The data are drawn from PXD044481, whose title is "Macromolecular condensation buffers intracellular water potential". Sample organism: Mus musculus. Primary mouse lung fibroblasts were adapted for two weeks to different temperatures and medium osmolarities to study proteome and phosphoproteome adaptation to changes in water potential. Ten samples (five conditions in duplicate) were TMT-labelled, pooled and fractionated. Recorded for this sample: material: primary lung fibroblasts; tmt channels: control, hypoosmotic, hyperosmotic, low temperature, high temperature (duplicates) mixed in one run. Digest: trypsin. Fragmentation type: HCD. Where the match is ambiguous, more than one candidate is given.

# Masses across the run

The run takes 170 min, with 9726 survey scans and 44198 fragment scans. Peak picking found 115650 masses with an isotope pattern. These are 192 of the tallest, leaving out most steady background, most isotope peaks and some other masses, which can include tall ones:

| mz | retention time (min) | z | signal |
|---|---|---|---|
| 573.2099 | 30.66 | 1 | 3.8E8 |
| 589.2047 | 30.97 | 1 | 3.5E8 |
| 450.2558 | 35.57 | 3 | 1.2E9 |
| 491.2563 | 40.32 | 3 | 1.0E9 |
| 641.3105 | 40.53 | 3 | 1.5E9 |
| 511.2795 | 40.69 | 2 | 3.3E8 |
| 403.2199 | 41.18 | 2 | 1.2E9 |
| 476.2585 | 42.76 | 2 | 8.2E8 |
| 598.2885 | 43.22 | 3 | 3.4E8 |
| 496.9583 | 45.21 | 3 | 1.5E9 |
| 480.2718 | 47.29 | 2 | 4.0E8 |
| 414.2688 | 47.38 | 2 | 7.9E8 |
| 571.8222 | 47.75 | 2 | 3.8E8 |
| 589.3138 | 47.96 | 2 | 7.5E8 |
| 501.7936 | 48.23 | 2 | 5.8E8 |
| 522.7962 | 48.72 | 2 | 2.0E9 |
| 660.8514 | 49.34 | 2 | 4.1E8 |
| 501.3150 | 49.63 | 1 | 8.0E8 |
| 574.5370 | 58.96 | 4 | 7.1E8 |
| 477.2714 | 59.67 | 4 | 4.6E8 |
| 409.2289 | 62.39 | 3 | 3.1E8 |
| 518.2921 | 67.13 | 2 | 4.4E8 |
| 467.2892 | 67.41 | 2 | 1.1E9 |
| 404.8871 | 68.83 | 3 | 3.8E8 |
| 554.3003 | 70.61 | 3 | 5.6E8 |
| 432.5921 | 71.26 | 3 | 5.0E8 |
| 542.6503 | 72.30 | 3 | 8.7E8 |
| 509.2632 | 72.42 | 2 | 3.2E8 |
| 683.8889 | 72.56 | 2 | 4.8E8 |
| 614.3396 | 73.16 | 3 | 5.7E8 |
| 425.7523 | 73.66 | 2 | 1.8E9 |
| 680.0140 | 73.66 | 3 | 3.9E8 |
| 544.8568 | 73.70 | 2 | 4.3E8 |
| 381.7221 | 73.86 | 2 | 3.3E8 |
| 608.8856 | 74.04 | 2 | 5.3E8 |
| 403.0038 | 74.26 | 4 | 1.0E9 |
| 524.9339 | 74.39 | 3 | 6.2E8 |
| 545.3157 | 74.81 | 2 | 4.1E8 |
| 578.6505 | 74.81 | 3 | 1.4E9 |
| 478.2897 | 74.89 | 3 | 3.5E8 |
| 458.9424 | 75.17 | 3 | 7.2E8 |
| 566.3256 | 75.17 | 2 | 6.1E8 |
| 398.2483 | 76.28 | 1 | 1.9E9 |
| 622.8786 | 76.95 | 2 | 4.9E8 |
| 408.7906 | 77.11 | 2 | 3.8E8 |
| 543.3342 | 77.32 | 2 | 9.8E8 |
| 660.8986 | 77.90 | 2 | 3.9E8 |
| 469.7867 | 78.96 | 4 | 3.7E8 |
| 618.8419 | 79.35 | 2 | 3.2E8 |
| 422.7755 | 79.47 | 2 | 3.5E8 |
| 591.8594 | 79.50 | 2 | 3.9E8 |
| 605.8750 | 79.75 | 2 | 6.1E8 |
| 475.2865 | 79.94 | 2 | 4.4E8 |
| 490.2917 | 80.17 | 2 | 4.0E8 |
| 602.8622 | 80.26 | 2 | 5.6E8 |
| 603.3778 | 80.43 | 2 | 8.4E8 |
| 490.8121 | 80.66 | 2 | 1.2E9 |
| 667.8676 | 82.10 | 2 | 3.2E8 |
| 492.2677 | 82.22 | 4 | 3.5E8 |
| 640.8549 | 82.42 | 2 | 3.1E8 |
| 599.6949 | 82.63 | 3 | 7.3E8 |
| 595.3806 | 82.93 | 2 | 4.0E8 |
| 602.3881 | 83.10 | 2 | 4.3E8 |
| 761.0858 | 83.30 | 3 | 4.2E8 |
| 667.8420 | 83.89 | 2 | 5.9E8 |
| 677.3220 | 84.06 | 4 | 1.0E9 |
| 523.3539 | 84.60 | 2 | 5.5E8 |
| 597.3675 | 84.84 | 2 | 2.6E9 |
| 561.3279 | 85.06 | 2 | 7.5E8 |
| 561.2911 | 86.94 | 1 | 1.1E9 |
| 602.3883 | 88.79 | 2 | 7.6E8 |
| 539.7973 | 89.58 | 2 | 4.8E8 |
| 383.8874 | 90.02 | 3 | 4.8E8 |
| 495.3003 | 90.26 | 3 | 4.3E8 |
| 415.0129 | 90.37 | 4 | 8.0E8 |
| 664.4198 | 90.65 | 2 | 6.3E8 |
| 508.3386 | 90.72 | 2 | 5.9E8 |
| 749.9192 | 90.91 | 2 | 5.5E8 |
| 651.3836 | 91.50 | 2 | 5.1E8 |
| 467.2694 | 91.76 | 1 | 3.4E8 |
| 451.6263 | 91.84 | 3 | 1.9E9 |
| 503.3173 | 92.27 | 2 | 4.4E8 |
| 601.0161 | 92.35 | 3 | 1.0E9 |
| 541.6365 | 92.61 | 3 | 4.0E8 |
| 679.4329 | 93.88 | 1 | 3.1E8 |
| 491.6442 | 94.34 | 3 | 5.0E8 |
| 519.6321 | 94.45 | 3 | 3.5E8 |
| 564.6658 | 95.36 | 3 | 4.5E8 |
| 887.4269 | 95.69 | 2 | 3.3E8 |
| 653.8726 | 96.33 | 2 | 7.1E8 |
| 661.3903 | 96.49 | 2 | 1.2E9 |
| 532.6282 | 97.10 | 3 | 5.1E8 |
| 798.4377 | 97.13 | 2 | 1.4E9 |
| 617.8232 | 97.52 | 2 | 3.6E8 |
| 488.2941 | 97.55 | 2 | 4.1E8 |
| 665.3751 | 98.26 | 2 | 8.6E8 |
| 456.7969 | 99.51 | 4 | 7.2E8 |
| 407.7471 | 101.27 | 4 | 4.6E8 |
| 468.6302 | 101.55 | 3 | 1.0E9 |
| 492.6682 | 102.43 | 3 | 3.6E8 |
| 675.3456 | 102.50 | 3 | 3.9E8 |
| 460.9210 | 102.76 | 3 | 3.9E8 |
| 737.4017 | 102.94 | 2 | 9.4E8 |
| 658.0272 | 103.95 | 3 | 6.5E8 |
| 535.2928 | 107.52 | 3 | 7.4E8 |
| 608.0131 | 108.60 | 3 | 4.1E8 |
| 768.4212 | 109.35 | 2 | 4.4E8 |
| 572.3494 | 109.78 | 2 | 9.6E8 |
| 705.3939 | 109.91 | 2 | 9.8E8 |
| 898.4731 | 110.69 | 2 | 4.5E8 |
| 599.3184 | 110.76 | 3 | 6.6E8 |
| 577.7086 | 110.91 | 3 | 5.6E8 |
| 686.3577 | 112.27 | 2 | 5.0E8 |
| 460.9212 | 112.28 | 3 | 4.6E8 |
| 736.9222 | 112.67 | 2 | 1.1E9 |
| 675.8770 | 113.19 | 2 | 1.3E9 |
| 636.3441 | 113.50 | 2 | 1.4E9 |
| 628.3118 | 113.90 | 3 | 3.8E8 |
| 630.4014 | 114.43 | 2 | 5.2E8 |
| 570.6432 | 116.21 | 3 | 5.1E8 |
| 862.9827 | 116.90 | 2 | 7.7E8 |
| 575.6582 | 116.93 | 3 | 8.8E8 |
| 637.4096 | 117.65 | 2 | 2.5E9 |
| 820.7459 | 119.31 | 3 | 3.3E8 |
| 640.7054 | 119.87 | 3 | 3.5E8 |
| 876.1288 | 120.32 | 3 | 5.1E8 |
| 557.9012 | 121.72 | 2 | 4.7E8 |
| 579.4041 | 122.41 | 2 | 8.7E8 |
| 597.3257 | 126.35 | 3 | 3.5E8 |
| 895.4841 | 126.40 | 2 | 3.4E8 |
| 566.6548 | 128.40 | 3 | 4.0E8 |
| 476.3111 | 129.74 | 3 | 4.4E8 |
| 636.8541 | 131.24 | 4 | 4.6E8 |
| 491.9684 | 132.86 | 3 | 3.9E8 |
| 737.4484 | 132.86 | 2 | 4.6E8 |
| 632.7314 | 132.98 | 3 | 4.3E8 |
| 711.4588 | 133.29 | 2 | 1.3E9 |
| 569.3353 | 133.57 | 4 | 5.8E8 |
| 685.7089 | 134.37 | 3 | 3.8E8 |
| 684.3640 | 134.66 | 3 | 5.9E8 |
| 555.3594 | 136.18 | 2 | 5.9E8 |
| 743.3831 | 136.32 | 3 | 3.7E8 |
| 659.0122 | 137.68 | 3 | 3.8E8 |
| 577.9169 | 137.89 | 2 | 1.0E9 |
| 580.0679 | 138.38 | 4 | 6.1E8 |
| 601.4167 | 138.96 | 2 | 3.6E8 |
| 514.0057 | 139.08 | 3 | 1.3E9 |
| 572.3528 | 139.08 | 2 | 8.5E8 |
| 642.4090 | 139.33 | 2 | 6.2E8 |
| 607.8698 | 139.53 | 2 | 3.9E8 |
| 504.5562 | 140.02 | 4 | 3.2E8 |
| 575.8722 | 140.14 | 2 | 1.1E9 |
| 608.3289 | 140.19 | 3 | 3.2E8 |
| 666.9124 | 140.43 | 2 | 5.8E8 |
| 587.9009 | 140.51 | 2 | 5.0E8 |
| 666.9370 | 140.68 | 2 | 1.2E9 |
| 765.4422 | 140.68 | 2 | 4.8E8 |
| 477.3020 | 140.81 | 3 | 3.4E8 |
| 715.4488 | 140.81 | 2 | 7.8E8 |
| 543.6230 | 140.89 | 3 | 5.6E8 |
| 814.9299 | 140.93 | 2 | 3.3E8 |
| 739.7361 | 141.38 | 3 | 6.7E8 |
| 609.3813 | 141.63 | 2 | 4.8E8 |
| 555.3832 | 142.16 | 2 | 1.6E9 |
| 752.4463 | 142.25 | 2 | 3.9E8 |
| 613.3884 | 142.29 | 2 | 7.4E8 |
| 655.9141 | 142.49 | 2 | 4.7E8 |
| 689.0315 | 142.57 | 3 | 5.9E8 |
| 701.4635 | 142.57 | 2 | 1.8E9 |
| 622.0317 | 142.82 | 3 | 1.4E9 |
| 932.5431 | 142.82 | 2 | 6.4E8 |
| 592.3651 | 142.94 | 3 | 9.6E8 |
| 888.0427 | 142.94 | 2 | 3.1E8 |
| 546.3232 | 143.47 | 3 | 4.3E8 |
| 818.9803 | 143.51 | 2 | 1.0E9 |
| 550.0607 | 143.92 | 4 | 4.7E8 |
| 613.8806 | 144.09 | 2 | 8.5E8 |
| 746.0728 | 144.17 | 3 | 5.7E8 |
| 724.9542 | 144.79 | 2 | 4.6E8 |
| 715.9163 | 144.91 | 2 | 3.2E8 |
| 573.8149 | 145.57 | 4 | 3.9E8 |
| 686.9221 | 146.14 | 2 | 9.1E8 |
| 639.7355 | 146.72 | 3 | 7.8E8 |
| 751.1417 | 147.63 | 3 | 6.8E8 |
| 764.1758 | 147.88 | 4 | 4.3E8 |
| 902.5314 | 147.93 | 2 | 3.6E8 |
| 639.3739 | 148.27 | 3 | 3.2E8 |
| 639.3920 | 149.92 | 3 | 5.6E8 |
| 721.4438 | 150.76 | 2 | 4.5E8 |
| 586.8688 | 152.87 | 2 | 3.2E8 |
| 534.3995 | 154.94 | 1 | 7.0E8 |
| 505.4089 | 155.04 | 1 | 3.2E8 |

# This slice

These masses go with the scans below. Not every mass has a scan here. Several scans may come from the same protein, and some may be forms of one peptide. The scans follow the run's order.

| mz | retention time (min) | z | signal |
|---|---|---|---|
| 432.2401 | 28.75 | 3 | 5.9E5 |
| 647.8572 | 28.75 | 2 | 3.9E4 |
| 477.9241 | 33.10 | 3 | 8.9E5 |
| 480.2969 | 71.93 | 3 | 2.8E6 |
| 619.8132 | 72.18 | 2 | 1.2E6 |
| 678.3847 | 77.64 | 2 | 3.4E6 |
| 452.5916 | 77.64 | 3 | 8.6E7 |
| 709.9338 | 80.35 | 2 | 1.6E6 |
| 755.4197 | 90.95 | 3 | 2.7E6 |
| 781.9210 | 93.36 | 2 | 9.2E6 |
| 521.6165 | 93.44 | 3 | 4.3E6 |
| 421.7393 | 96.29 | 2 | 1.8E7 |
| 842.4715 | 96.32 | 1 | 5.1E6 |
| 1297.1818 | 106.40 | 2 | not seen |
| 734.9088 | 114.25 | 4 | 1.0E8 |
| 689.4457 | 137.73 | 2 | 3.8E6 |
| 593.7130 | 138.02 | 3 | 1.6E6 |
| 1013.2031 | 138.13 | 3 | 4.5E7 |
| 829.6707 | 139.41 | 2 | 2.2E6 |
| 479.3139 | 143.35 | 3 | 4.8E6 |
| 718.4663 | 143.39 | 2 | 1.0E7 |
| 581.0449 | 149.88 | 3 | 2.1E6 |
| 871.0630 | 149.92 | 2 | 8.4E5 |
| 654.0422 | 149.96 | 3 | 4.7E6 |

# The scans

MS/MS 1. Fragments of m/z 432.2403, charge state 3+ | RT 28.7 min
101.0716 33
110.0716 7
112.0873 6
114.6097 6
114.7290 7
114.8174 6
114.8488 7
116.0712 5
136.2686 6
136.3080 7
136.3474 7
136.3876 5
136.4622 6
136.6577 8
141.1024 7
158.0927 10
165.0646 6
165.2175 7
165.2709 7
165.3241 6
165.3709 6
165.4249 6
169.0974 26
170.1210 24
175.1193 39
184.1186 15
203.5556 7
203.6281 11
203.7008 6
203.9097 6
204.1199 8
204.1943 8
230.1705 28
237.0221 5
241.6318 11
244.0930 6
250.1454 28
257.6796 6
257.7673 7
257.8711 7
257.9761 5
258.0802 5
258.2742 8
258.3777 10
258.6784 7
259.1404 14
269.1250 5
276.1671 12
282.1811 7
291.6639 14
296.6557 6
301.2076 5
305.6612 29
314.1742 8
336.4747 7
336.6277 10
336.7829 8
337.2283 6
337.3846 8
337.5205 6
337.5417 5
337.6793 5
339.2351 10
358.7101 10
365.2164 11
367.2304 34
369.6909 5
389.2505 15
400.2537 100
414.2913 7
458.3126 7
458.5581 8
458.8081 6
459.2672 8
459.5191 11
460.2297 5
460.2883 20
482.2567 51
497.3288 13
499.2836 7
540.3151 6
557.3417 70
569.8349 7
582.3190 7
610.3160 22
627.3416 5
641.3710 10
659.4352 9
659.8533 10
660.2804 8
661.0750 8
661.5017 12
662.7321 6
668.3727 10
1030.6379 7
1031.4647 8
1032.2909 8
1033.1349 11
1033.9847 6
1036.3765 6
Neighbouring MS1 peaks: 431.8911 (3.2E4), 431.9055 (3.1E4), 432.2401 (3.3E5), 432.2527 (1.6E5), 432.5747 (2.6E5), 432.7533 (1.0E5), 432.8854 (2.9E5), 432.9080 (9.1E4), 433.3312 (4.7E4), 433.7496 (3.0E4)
Ions assigned: 175.1193: y1 +R | 276.1671: y2 +T | 389.2505: y3 +I | 460.2883: y4 +A | 557.3417: y5 +P | 367.2304: b1 +(+229.16)-H | 184.1186: b1^2 | 482.2567: b2 +D | 241.6318: b2^2 | 610.3160: b3 +Q | 305.6612: b3^2 | 369.6909: b4^2 +Q | 158.0927: y1-NH3 | 259.1404: y2-NH3 | 540.3151: y5-NH3 | 668.3727: y6-NH3 | 296.6557: b3-H2O^2 | 339.2351: a1 | 582.3190: a3 | 282.1811: int PAI | 101.0716: imm Q | 110.0716: imm H | 112.0873: imm R-NH3 | 230.1705: intact tag
Best match: (+229.16)-HDQQPAITR
Estimated confidence: near certain, 99%
From: Tyrosine-protein phosphatase non-receptor type substrate 1 (Sirpa, P97797)

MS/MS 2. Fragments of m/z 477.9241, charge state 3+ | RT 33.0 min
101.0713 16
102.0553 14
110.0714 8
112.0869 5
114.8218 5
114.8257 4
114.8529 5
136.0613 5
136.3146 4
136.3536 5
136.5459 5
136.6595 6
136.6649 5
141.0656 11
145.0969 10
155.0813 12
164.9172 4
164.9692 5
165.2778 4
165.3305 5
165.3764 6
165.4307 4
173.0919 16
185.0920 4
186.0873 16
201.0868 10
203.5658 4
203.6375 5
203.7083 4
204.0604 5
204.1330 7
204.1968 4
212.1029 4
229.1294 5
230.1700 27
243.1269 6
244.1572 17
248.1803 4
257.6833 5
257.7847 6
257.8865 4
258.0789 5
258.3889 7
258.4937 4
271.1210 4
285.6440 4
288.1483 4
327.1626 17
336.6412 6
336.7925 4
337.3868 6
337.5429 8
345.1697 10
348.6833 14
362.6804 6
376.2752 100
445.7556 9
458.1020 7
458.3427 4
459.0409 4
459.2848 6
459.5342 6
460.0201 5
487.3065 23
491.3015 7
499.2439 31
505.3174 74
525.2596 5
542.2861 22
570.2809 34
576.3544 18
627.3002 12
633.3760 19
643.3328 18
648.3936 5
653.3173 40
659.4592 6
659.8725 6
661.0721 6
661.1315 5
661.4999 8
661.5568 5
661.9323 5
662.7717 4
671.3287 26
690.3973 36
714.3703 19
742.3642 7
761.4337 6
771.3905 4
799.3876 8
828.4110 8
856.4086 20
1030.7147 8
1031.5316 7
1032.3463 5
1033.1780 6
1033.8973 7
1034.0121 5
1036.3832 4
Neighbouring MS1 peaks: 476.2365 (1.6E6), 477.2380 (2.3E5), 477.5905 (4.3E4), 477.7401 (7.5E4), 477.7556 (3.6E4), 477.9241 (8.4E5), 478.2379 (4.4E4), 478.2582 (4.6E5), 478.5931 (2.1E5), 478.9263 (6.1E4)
Ions assigned: 376.2752: y1 +K(+229.16) | 505.3174: y2 +E | 576.3544: y3 +A | 633.3760: y4 +G | 690.3973: y5 +G | 761.4337: y6 +A | 288.1483: b2 +RM | 345.1697: b3 +G | 499.2439: b5 +PG | 570.2809: b6 +A | 285.6440: b6^2 | 671.3287: b7 +T | 742.3642: b8 +A | 799.3876: b9 +G | 856.4086: b10 +G | 487.3065: y2-H2O | 244.1572: y2-H2O^2 | 271.1210: b2-NH3 | 327.1626: b3-H2O | 653.3173: b7-H2O | 362.6804: b8-H2O^2 | 542.2861: a6 | 643.3328: a7 | 714.3703: a8 | 771.3905: a9 | 828.4110: a10 | 145.0969: int AT-CO | 155.0813: int GP | 173.0919: int AT | 186.0873: int AGG | 201.0868: int AE | 212.1029: int GPG | 102.0553: imm E | 112.0869: imm R-NH3 | 230.1700: intact tag
Best match: RMGPGATAGGAEK(+229.16)
Estimated confidence: near certain, 99%
From: Ras-related protein Rab-1A (Rab1a, P62821)

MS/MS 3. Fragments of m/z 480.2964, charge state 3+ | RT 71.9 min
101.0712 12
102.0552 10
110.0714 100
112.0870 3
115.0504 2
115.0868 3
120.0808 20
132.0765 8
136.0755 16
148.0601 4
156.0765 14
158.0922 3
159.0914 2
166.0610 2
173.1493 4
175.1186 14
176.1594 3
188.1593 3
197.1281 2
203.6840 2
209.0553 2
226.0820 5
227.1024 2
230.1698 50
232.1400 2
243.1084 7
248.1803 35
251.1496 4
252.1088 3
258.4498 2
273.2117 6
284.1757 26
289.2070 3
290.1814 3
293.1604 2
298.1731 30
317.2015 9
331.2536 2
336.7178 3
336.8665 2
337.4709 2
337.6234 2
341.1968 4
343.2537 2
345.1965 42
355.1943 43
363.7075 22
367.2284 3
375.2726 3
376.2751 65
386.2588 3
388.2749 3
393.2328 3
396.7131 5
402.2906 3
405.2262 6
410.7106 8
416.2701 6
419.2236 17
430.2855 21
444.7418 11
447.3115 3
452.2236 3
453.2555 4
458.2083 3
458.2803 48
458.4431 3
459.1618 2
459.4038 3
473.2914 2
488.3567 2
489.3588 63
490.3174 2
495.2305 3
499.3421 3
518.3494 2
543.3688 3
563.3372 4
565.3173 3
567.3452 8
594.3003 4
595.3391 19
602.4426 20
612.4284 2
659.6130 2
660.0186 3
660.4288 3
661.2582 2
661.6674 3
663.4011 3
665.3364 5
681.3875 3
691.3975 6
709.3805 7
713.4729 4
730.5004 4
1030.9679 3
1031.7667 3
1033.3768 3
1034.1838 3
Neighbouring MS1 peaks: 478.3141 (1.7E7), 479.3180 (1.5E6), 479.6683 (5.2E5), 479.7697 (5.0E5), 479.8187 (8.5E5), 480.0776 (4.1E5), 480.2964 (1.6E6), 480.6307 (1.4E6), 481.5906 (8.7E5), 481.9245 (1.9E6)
Ions assigned: 376.2751: y1 +K(+229.16) | 489.3588: y2 +I | 602.4426: y3 +I | 730.5004: y4 +Q | 345.1965: b1 +(+229.16)-D | 458.2803: b2 +L | 595.3391: b3 +H | 298.1731: b3^2 | 709.3805: b4 +N | 355.1943: b4^2 | 419.2236: b5^2 +Q | 713.4729: y4-NH3 | 410.7106: b5-NH3^2 | 317.2015: a1 | 430.2855: a2 | 567.3452: a3 | 681.3875: a4 | 243.1084: int NQ | 251.1496: int LH | 252.1088: int HN | 101.0712: imm Q | 110.0714: imm H | 230.1698: intact tag
Best match: (+229.16)-DLHNQIIK(+229.16)
Estimated confidence: near certain, 99%
From: Unconventional myosin-IXb (Myo9b, Q9QY06)

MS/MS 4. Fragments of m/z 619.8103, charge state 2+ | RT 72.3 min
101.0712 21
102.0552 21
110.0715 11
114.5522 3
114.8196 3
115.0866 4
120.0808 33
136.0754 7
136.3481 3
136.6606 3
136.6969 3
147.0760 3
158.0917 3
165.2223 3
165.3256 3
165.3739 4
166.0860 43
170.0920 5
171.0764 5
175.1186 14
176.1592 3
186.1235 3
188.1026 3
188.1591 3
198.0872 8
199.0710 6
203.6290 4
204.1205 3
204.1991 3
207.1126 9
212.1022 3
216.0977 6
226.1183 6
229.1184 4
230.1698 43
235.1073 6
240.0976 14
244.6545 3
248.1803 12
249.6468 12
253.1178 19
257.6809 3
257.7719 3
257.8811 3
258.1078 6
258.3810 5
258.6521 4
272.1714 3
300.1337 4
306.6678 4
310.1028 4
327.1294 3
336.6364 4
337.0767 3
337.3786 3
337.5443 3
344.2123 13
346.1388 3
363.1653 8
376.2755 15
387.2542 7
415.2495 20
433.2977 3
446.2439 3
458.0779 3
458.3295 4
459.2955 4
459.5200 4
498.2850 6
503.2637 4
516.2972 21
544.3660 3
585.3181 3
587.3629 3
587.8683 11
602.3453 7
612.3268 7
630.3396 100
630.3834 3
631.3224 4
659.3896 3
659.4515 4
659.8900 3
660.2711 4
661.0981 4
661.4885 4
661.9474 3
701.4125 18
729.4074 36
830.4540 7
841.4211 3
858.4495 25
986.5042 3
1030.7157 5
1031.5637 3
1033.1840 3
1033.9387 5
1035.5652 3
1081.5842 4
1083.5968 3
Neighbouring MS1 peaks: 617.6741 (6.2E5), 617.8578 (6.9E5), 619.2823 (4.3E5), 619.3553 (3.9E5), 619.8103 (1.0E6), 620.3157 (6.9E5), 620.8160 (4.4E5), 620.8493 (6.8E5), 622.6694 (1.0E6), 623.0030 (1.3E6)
Ions assigned: 166.0860: y1 +F | 253.1178: y2 +S | 344.2123: b1 +(+229.16)-N | 415.2495: b2 +A | 516.2972: b3 +T | 630.3396: b4 +N | 729.4074: b5 +V | 858.4495: b6 +E | 986.5042: b7 +Q | 235.1073: y2-H2O | 363.1653: y3-H2O | 498.2850: b3-H2O | 612.3268: b4-H2O | 841.4211: b6-NH3 | 387.2542: a2 | 602.3453: a4 | 701.4125: a5 | 830.4540: a6 | 188.1026: int TN-CO | 198.0872: int TN-H2O | 216.0977: int TN | 229.1184: int VE | 240.0976: int EQ-H2O | 258.1078: int EQ | 101.0712: imm Q | 102.0552: imm E | 120.0808: imm F | 230.1698: intact tag
Best match: (+229.16)-NATNVEQSF
Estimated confidence: near certain, 99%
From: Ras-related protein Rab-1A (Rab1a, P62821)

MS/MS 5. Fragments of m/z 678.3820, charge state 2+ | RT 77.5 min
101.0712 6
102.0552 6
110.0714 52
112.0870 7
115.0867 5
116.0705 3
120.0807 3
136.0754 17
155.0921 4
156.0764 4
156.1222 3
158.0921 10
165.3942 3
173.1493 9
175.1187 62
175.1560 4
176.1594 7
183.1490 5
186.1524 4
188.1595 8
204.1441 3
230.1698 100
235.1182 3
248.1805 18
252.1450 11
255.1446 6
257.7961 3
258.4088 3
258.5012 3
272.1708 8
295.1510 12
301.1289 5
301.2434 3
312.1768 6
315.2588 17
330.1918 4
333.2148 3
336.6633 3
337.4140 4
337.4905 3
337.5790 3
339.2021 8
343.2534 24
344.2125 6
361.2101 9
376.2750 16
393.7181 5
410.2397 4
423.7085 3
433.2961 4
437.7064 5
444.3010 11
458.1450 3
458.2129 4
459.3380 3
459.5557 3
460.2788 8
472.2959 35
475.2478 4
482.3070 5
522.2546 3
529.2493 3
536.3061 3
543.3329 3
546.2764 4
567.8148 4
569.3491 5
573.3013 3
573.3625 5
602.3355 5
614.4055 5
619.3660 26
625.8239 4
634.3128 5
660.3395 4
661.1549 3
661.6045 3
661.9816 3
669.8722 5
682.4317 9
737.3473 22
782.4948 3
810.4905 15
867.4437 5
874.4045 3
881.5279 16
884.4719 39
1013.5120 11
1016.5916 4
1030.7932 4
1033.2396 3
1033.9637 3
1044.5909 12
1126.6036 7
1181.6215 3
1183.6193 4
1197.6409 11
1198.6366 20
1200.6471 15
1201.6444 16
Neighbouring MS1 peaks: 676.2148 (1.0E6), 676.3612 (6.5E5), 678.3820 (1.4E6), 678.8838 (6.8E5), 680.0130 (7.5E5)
Ions assigned: 175.1187: y1 +R | 312.1768: y2 +H | 546.2764: y4 +AY | 884.4719: y7 +PLQ | 1013.5120: y8 +E | 343.2534: b1 +(+229.16)-L | 472.2959: b2 +E | 569.3491: b3 +P | 682.4317: b4 +L | 810.4905: b5 +Q | 881.5279: b6 +A | 1044.5909: b7 +Y | 158.0921: y1-NH3 | 295.1510: y2-NH3 | 458.2129: y3-NH3 | 529.2493: y4-NH3 | 867.4437: y7-NH3 | 315.2588: a1 | 444.3010: a2 | 782.4948: a5 | 1016.5916: a7 | 669.8722: precursor-NH3^2 | 301.1289: int YH | 339.2021: int PLQ | 410.2397: int PLQA | 573.3013: int PLQAY | 101.0712: imm Q | 102.0552: imm E | 110.0714: imm H | 112.0870: imm R-NH3 | 136.0754: imm Y | 230.1698: intact tag
Best match: (+229.16)-LEPLQAYHR
Estimated confidence: near certain, 99%
From: GDP-fucose protein O-fucosyltransferase 1 (Pofut1, Q91ZW2)

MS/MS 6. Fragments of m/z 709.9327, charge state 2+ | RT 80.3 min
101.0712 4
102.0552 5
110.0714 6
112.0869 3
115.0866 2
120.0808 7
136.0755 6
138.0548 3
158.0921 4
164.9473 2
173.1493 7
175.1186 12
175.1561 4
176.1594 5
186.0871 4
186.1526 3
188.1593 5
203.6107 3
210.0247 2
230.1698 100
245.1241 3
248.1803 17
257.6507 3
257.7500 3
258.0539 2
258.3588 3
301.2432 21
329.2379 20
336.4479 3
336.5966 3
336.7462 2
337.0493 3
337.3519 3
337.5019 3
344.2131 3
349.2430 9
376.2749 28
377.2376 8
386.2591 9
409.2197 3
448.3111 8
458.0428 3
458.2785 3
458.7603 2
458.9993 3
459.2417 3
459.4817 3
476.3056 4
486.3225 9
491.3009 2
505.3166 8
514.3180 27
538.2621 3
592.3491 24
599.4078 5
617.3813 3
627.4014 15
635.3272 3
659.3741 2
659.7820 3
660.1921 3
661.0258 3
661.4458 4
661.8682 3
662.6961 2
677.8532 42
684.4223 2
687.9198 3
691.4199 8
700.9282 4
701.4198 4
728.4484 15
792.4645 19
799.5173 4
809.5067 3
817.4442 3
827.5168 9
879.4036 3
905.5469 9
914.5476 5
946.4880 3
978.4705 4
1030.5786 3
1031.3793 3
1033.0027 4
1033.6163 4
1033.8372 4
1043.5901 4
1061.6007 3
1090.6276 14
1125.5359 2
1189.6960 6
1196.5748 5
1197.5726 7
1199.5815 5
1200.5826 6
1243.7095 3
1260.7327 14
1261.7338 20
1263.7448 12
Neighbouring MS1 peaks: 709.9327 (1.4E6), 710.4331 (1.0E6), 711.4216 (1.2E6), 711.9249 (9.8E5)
Ions assigned: 376.2749: y1 +K(+229.16) | 505.3166: y2 +E | 592.3491: y3 +S | 691.4199: y4 +V | 792.4645: y5 +T | 905.5469: y6 +I | 1033.6163: y7 +Q | 1090.6276: y8 +G | 329.2379: b1 +(+229.16)-V | 386.2591: b2 +G | 514.3180: b3 +Q | 627.4014: b4 +I | 728.4484: b5 +T | 827.5168: b6 +V | 914.5476: b7 +S | 1043.5901: b8 +E | 809.5067: b6-H2O | 301.2432: a1 | 486.3225: a3 | 599.4078: a4 | 799.5173: a6 | 700.9282: precursor-H2O^2 | 701.4198: precursor-NH3^2 | 101.0712: imm Q | 102.0552: imm E | 230.1698: intact tag
Best match: (+229.16)-VGQITVSEK(+229.16)
Estimated confidence: near certain, 99%
From: Unconventional myosin-IXb (Myo9b, Q9QY06)

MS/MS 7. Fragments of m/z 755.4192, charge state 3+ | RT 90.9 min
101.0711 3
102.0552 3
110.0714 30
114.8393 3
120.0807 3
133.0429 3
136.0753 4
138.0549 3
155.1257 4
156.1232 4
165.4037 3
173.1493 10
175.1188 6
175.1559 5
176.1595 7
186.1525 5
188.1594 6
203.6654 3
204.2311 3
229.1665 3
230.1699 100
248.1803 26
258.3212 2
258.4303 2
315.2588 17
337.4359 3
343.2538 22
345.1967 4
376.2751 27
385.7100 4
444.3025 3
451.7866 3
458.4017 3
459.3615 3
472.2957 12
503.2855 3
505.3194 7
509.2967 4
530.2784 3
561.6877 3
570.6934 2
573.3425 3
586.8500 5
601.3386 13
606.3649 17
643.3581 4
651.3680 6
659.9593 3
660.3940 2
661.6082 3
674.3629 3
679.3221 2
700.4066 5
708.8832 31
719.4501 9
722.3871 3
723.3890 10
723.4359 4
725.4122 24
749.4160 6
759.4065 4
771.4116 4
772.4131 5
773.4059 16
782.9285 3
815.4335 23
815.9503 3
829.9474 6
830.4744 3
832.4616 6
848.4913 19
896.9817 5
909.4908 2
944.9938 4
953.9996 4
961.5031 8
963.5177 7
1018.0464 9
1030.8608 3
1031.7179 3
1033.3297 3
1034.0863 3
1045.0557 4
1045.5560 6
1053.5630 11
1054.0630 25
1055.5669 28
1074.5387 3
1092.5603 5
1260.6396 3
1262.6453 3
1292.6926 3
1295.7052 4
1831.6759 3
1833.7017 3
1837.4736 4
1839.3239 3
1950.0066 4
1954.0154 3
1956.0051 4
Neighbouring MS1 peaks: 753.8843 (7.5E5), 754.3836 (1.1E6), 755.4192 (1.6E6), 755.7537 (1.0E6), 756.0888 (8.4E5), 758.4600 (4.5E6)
Ions assigned: 376.2751: y1 +K(+229.16) | 505.3194: y2 +E | 606.3649: y3 +T | 719.4501: y4 +I | 848.4913: y5 +E | 963.5177: y6 +D | 1092.5603: y7 +E | 725.4122: y8^2 +K(+229.16) | 782.9285: y9^2 +D | 832.4616: y10^2 +V | 896.9817: y11^2 +E | 961.5031: y12^2 +E | 343.2538: b1 +(+229.16)-I | 472.2957: b2 +E | 601.3386: b3 +E | 700.4066: b4 +V | 815.4335: b5 +D | 586.8500: b6^2 +K(+229.16) | 651.3680: b7^2 +E | 708.8832: b8^2 +D | 773.4059: b9^2 +E | 829.9474: b10^2 +I | 944.9938: b12^2 +TE | 830.4744: y5-H2O | 315.2588: a1 | 444.3025: a2 | 573.3425: a3 | 749.4160: precursor-H2O^3 | 102.0552: imm E | 230.1699: intact tag
Best match: (+229.16)-IEEVDK(+229.16)EDEITEK(+229.16)
Estimated confidence: near certain, 99%
From: Nucleolar protein 58 (Nop58, Q6DFW4)

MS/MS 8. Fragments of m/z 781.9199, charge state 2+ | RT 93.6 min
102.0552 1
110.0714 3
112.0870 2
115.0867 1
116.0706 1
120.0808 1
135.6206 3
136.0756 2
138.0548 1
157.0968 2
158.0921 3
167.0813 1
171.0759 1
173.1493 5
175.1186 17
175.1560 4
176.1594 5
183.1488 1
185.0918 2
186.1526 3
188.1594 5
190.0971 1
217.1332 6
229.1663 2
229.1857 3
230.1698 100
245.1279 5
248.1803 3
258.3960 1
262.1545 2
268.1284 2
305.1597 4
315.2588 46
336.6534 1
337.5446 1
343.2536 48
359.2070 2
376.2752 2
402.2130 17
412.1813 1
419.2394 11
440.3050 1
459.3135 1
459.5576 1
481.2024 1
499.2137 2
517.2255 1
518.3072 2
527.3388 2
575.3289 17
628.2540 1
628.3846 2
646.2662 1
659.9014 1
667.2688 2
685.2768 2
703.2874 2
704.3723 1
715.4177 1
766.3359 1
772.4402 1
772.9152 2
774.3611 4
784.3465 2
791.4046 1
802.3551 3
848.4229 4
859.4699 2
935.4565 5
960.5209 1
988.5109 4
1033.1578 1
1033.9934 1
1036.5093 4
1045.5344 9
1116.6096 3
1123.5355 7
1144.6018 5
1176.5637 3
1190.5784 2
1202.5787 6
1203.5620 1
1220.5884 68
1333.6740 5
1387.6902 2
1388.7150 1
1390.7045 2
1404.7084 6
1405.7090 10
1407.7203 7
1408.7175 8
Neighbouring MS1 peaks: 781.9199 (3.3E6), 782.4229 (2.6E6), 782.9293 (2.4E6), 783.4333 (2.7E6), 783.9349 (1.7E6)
Ions assigned: 175.1186: y1 +R | 419.2394: y3 +PF | 518.3072: y4 +V | 575.3289: y5 +G | 704.3723: y6 +E | 791.4046: y7 +S | 848.4229: y8 +G | 935.4565: y9 +S | 1036.5093: y10 +T | 1123.5355: y11 +S | 1220.5884: y12 +P | 343.2536: b1 +(+229.16)-L | 440.3050: b2 +P | 527.3388: b3 +S | 628.3846: b4 +T | 715.4177: b5 +S | 772.4402: b6 +G | 859.4699: b7 +S | 988.5109: b8 +E | 1045.5344: b9 +G | 1144.6018: b10 +V | 1388.7150: b12 +PF | 158.0921: y1-NH3 | 305.1597: y2-NH3 | 402.2130: y3-NH3 | 1202.5787: y12-H2O | 1203.5620: y12-NH3 | 315.2588: a1 | 960.5209: a8 | 1116.6096: a10 | 772.9152: precursor-H2O^2 | 157.0968: int GV | 167.0813: int PS-H2O | 185.0918: int PS | 217.1332: int PF-CO | 245.1279: int PF | 517.2255: int PSTSGS | 102.0552: imm E | 112.0870: imm R-NH3 | 120.0808: imm F | 230.1698: intact tag
Best match: (+229.16)-LPSTSGSEGVPFR
Estimated confidence: near certain, 99%
From: Ephrin type-A receptor 2 (Epha2, Q03145)

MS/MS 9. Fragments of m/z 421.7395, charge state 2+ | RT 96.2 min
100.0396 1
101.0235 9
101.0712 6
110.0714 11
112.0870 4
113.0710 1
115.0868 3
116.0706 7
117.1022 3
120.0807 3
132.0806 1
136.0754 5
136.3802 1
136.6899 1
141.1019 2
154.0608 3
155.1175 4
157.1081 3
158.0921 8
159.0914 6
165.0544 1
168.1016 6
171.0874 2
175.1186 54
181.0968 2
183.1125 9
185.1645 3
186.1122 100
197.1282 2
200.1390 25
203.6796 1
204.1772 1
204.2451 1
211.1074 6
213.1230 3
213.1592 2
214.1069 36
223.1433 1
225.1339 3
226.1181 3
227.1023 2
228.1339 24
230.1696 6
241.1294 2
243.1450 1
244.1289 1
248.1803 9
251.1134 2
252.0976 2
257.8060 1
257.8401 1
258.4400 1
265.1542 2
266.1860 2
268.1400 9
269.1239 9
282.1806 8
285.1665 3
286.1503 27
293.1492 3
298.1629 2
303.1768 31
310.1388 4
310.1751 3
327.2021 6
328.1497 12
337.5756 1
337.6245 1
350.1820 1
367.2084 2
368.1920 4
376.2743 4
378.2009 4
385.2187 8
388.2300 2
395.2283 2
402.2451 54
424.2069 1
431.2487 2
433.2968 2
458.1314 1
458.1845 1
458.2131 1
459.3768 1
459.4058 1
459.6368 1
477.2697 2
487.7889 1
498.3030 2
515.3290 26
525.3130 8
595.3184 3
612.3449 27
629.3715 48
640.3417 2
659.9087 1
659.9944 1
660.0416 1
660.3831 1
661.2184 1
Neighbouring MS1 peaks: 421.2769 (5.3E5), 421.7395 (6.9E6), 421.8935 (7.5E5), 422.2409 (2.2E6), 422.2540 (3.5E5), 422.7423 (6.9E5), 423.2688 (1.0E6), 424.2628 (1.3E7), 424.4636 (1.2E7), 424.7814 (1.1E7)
Ions assigned: 175.1186: y1 +R | 303.1768: y3 +GA | 402.2451: y4 +V | 515.3290: y5 +L | 328.1497: b3 +(+42.01)-VGE | 157.1081: y1-H2O | 158.0921: y1-NH3 | 285.1665: y3-H2O | 286.1503: y3-NH3 | 385.2187: y4-NH3 | 498.3030: y5-NH3 | 181.0968: b2-H2O | 310.1388: b3-H2O | 228.1339: int VGA | 112.0870: imm R-NH3
Best match: (+42.01)-VGELVGAR
Estimated confidence: very likely, 95%
From: Nucleolar protein 58 (Nop58, Q6DFW4)

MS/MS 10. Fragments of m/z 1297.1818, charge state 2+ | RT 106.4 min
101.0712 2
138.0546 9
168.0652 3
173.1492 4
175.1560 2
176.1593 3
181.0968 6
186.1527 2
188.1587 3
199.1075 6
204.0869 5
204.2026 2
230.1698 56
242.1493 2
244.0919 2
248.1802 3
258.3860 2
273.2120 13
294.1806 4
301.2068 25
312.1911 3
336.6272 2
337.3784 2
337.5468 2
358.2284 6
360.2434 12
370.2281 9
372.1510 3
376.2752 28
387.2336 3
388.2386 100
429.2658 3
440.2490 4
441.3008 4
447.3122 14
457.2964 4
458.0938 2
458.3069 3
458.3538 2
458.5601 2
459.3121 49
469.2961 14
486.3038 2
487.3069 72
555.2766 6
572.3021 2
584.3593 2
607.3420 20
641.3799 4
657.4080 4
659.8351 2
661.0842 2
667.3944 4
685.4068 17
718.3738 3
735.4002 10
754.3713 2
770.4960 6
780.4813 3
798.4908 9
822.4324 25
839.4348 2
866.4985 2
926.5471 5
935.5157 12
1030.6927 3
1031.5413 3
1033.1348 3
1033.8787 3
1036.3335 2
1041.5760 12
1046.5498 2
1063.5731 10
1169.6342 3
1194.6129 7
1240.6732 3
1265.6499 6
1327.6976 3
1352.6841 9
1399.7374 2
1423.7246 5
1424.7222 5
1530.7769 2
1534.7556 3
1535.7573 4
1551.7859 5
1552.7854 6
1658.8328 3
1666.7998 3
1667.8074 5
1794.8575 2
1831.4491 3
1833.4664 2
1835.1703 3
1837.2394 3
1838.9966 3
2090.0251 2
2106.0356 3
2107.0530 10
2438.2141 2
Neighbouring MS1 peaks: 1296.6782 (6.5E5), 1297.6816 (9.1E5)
Ions assigned: nothing assigned
Best match: no confident match

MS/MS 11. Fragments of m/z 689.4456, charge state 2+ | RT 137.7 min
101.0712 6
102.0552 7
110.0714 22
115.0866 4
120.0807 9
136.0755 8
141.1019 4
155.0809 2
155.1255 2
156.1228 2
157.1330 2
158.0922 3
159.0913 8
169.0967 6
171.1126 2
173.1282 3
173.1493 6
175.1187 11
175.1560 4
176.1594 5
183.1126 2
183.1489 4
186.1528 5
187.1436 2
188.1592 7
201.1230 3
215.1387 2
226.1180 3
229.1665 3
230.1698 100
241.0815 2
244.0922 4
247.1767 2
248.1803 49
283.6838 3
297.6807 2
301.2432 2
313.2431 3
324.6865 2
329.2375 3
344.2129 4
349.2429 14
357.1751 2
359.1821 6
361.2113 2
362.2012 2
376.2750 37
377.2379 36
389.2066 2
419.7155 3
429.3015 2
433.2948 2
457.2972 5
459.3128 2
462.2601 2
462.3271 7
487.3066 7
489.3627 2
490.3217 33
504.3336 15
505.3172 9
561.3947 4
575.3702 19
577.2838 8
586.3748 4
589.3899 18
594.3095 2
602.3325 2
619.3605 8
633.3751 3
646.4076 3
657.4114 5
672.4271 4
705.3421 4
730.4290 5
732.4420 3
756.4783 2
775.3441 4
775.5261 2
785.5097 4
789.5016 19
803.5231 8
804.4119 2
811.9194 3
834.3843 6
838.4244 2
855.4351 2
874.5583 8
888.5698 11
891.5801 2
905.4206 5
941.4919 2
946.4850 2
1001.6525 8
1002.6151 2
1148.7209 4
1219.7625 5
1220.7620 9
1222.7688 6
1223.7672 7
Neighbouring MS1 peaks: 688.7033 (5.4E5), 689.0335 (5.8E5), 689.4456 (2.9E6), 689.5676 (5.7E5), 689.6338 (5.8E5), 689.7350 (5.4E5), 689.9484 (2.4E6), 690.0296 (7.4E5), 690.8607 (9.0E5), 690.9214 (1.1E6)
Ions assigned: 376.2750: y1 +K(+229.16) | 504.3336: y2 +Q | 575.3702: y3 +A | 789.5016: y5 +TL | 888.5698: y6 +V | 1001.6525: y7 +L | 377.2379: b1 +(+229.16)-F | 490.3217: b2 +L | 589.3899: b3 +V | 803.5231: b5 +TL | 874.5583: b6 +A | 1002.6151: b7 +Q | 487.3066: y2-NH3 | 672.4271: b4-H2O | 785.5097: b5-H2O | 349.2429: a1 | 462.3271: a2 | 561.3947: a3 | 775.5261: a5 | 101.0712: imm Q | 120.0807: imm F | 230.1698: intact tag
Best match: (+229.16)-FLVTLAQK(+229.16)
Estimated confidence: near certain, 99%
From: Ubiquitin carboxyl-terminal hydrolase 24 (Usp24, B1AY13)

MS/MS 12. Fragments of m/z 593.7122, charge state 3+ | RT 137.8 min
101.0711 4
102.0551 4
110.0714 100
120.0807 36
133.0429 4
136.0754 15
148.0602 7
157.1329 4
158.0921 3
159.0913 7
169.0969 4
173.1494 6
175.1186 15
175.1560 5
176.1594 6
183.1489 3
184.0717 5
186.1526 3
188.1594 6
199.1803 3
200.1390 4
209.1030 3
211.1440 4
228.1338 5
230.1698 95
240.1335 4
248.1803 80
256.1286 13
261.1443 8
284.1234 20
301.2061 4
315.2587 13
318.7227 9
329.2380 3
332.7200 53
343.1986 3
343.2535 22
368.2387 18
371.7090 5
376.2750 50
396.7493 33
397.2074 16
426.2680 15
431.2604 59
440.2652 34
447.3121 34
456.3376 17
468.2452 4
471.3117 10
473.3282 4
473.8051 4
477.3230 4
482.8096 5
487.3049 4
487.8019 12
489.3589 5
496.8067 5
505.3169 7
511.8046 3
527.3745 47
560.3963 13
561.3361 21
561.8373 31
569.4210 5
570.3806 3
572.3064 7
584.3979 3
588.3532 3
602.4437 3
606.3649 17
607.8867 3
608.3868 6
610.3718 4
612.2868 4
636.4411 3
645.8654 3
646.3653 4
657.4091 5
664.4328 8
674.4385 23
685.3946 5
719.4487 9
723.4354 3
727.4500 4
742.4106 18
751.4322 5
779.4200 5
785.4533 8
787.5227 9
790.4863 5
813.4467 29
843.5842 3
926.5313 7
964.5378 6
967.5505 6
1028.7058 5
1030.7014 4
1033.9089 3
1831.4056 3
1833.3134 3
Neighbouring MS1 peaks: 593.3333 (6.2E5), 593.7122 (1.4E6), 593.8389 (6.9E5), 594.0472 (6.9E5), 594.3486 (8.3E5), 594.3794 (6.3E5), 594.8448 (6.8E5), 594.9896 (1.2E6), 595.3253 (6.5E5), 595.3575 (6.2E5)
Ions assigned: 376.2750: y1 +K(+229.16) | 447.3121: y2 +A | 560.3963: y3 +L | 674.4385: y4 +N | 787.5227: y5 +L | 343.2535: b1 +(+229.16)-L | 456.3376: b2 +I | 527.3745: b3 +A | 664.4328: b4 +H | 332.7200: b4^2 | 368.2387: b5^2 +A | 396.7493: b6^2 +G | 440.2652: b7^2 +S | 496.8067: b8^2 +L | 610.3718: b10^2 +LN | 657.4091: y4-NH3 | 431.2604: b7-H2O^2 | 487.8019: b8-H2O^2 | 315.2587: a1 | 636.4411: a4 | 200.1390: int LN-CO | 209.1030: int AH | 228.1338: int LN | 110.0714: imm H | 230.1698: intact tag
Best match: (+229.16)-LIAHAGSLLNLAK(+229.16)
Estimated confidence: near certain, 99%
From: Nucleolar protein 58 (Nop58, Q6DFW4)

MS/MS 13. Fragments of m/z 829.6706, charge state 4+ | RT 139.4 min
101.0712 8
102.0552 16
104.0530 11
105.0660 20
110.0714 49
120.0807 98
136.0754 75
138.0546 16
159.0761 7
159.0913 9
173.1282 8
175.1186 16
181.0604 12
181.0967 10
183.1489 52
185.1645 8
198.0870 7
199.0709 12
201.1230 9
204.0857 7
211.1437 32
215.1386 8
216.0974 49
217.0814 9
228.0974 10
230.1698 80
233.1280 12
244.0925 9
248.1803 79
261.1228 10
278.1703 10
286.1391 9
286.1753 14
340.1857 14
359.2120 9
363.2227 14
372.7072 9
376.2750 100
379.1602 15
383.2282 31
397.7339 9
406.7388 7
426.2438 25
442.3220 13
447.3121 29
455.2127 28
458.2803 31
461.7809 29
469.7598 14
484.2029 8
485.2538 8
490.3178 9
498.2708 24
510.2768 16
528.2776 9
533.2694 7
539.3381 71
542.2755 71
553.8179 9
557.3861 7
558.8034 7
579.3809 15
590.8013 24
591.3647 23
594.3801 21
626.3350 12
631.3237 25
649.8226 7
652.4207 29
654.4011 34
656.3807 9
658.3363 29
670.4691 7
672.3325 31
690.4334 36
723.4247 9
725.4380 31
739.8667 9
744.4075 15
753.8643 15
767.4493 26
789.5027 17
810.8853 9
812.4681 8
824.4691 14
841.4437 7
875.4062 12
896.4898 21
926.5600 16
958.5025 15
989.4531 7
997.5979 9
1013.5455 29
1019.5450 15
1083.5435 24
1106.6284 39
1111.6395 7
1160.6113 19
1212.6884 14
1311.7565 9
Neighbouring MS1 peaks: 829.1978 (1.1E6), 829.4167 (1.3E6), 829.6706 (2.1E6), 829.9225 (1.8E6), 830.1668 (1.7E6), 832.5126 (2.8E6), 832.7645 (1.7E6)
Ions assigned: nothing assigned
Best match: unidentified

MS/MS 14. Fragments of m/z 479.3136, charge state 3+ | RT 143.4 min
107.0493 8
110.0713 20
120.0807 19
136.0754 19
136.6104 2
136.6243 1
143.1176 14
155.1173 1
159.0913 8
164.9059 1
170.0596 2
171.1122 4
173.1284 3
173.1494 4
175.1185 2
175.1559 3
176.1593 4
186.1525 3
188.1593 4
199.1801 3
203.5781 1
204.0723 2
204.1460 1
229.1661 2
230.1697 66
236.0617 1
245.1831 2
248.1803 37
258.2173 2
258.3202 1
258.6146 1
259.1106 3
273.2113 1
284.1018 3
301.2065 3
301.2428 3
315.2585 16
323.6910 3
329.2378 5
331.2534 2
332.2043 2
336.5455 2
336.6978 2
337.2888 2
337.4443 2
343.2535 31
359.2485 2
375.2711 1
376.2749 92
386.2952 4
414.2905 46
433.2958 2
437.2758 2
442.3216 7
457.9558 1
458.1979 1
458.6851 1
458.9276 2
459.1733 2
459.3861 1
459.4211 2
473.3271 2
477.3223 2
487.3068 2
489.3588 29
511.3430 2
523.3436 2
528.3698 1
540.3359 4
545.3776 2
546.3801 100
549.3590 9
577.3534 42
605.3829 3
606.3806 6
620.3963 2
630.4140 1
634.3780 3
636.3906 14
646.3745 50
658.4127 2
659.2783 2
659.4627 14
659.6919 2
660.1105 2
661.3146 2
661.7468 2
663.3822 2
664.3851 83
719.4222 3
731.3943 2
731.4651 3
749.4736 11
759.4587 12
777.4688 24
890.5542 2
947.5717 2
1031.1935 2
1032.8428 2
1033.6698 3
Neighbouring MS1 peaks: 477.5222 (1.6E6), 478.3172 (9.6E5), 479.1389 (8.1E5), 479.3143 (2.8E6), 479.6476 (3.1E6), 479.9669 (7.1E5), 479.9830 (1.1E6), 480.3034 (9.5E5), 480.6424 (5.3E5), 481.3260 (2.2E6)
Ions assigned: 376.2749: y1 +K(+229.16) | 489.3588: y2 +L | 245.1831: y2^2 | 546.3801: y3 +G | 659.4627: y4 +L | 343.2535: b1 +(+229.16)-I | 414.2905: b2 +A | 577.3534: b3 +Y | 664.3851: b4 +S | 777.4688: b5 +L | 890.5542: b6 +L | 947.5717: b7 +G | 359.2485: y1-NH3 | 528.3698: y3-H2O | 646.3745: b4-H2O | 759.4587: b5-H2O | 315.2585: a1 | 386.2952: a2 | 549.3590: a3 | 636.3906: a4 | 749.4736: a5 | 143.1176: int LG-CO | 171.1122: int LG | 136.0754: imm Y | 230.1697: intact tag
Best match: (+229.16)-IAYSLLGLK(+229.16)
Estimated confidence: near certain, 99%
From: Ephrin type-A receptor 2 (Epha2, Q03145)

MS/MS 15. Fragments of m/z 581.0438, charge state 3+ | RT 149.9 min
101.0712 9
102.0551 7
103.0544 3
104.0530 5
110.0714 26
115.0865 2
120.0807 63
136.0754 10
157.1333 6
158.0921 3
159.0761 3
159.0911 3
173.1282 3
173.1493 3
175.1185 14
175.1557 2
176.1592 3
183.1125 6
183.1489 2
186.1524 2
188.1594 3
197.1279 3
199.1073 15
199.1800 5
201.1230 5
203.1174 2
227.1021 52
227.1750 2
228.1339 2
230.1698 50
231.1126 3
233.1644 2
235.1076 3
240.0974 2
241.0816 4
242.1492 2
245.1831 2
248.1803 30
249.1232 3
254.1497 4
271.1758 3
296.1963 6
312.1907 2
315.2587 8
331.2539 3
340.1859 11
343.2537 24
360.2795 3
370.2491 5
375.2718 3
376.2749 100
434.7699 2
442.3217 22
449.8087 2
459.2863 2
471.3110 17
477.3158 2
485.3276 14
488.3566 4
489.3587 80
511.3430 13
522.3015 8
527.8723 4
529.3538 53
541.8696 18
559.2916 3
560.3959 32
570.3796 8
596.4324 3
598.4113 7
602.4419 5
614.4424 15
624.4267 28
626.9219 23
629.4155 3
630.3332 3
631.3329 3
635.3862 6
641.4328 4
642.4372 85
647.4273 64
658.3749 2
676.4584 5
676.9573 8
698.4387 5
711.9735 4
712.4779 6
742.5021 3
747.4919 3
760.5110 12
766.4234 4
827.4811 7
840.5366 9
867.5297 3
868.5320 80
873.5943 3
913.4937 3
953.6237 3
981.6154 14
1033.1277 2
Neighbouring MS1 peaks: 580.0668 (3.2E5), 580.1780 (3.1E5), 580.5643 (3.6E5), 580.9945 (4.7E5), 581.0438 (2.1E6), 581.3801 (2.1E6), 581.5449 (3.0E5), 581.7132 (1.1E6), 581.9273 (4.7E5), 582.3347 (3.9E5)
Ions assigned: 376.2749: y1 +K(+229.16) | 489.3587: y2 +I | 245.1831: y2^2 | 560.3959: y3 +A | 647.4273: y4 +S | 760.5110: y5 +L | 873.5943: y6 +L | 343.2537: b1 +(+229.16)-L | 442.3217: b2 +V | 529.3538: b3 +S | 642.4372: b4 +I | 868.5320: b6 +PE | 981.6154: b7 +L | 629.4155: y4-H2O | 742.5021: y5-H2O | 511.3430: b3-H2O | 624.4267: b4-H2O | 315.2587: a1 | 614.4424: a4 | 840.5366: a6 | 953.6237: a7 | 159.0761: int SA | 173.1282: int SI-CO | 183.1125: int SI-H2O | 199.1073: int PE-CO | 199.1800: int LL-CO | 201.1230: int SI | 227.1021: int PE | 227.1750: int LL | 340.1859: int IPE | 102.0551: imm E | 230.1698: intact tag
Best match: (+229.16)-LVSIPELLSAIK(+229.16)
Estimated confidence: near certain, 99%
From: Ubiquitin carboxyl-terminal hydrolase 24 (Usp24, B1AY13)

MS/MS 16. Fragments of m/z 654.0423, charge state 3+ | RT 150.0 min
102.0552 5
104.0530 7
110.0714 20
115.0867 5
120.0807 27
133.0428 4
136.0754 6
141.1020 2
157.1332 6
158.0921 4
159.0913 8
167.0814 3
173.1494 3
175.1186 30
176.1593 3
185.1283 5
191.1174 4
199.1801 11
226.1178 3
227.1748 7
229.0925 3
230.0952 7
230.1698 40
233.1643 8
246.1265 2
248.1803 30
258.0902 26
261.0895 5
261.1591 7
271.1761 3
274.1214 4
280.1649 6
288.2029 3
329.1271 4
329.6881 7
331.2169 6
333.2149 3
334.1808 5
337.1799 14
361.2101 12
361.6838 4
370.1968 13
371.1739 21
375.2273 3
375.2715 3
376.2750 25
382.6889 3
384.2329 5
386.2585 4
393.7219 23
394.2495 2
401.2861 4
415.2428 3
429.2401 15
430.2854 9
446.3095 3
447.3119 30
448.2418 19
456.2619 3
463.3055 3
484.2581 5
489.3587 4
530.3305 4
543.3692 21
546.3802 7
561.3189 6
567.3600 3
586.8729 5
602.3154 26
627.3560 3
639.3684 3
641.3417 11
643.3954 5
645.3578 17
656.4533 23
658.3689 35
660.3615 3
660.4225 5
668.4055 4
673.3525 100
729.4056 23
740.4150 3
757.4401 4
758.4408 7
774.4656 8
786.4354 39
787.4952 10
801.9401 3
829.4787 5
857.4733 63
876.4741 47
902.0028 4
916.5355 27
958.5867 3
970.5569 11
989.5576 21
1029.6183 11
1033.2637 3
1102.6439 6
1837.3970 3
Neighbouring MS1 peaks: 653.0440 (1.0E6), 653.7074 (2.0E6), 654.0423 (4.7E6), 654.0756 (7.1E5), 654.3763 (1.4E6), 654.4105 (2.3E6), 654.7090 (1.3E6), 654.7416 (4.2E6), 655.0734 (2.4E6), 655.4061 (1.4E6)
Ions assigned: 175.1186: y1 +R | 288.2029: y2 +L | 401.2861: y3 +L | 561.3189: y4 +C(+57.02) | 658.3689: y5 +P | 329.6881: y5^2 | 729.4056: y6 +A | 876.4741: y7 +F | 989.5576: y8 +I | 1102.6439: y9 +I | 361.2101: b1 +(+229.16)-M | 448.2418: b2 +S | 602.3154: b4 +PG | 673.3525: b5 +A | 786.4354: b6 +L | 857.4733: b7 +A | 970.5569: b8 +I | 158.0921: y1-NH3 | 271.1761: y2-NH3 | 641.3417: y5-NH3 | 333.2149: a1 | 645.3578: a5 | 758.4408: a6 | 829.4787: a7 | 157.1332: int AL-CO | 185.1283: int AL | 199.1801: int II-CO | 226.1178: int PGA | 227.1748: int II | 230.0952: int PC(+57.02)-CO | 233.1643: int IF-CO | 246.1265: int C(+57.02)L-CO | 258.0902: int PC(+57.02) | 261.1591: int IF | 274.1214: int C(+57.02)L | 329.1271: int APC(+57.02) | 371.1739: int PC(+57.02)L | 484.2581: int PC(+57.02)LL | 104.0530: imm M | 120.0807: imm F | 133.0428: imm C(cam) | 230.1698: intact tag
Best match: (+229.16)-MSPGALAIIFAPC(+57.02)LLR as its M+1 isotope
Estimated confidence: near certain, 99%
From: Unconventional myosin-IXb (Myo9b, Q9QY06)

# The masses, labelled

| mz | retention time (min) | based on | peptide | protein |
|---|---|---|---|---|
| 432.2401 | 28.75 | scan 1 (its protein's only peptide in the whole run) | (+229.16)-HDQQPAITR | Sirpa (rests on one peptide) |
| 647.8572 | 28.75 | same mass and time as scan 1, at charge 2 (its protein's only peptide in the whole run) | (+229.16)-HDQQPAITR | Sirpa (rests on one peptide) |
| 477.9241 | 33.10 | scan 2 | RMGPGATAGGAEK(+229.16) | Rab1a |
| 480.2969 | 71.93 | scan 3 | (+229.16)-DLHNQIIK(+229.16) | Myo9b |
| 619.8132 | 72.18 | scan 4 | (+229.16)-NATNVEQSF | Rab1a |
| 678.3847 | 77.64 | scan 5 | (+229.16)-LEPLQAYHR | Pofut1 |
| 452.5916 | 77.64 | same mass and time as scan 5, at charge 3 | (+229.16)-LEPLQAYHR | Pofut1 |
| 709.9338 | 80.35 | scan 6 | (+229.16)-VGQITVSEK(+229.16) | Myo9b |
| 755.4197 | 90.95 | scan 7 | (+229.16)-IEEVDK(+229.16)EDEITEK(+229.16) | Nop58 |
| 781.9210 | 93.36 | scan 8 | (+229.16)-LPSTSGSEGVPFR | Epha2 |
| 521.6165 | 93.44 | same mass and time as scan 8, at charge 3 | (+229.16)-LPSTSGSEGVPFR | Epha2 |
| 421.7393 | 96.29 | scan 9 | (+42.01)-VGELVGAR | Nop58 |
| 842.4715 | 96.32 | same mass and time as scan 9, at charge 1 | (+42.01)-VGELVGAR | Nop58 |
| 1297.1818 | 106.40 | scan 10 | unassigned | - |
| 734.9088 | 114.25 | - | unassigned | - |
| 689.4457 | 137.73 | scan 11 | (+229.16)-FLVTLAQK(+229.16) | Usp24 |
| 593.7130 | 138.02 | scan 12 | (+229.16)-LIAHAGSLLNLAK(+229.16) | Nop58 |
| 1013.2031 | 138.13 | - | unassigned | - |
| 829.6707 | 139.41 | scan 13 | unassigned | - |
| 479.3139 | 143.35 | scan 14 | (+229.16)-IAYSLLGLK(+229.16) | Epha2 |
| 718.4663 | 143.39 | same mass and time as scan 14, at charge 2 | (+229.16)-IAYSLLGLK(+229.16) | Epha2 |
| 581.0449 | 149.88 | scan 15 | (+229.16)-LVSIPELLSAIK(+229.16) | Usp24 |
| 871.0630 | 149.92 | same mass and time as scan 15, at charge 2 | (+229.16)-LVSIPELLSAIK(+229.16) | Usp24 |
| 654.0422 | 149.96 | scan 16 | (+229.16)-MSPGALAIIFAPC(+57.02)LLR as its M+1 isotope | Myo9b |

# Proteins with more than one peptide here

- Scans 2 and 4: 2 peptides of Ras-related protein Rab-1A (Rab1a, P62821). These scans cover residues 157-165 and 175-187 of its 205 residues.
- Scans 3, 6 and 16: 3 peptides of Unconventional myosin-IXb (Myo9b, Q9QY06). These scans cover residues 741-748, 1447-1455 and 1799-1814 of its 2114 residues.
- Scans 7, 9 and 12: 3 peptides of Nucleolar protein 58 (Nop58, Q6DFW4). These scans cover residues 290-310 and 445-457 of its 536 residues.
- Scans 8 and 14: 2 peptides of Ephrin type-A receptor 2 (Epha2, Q03145). These scans cover residues 896-908 and 959-967 of its 977 residues.
- Scans 11 and 15: 2 peptides of Ubiquitin carboxyl-terminal hydrolase 24 (Usp24, B1AY13). These scans cover residues 355-366 and 2499-2506 of its 2617 residues.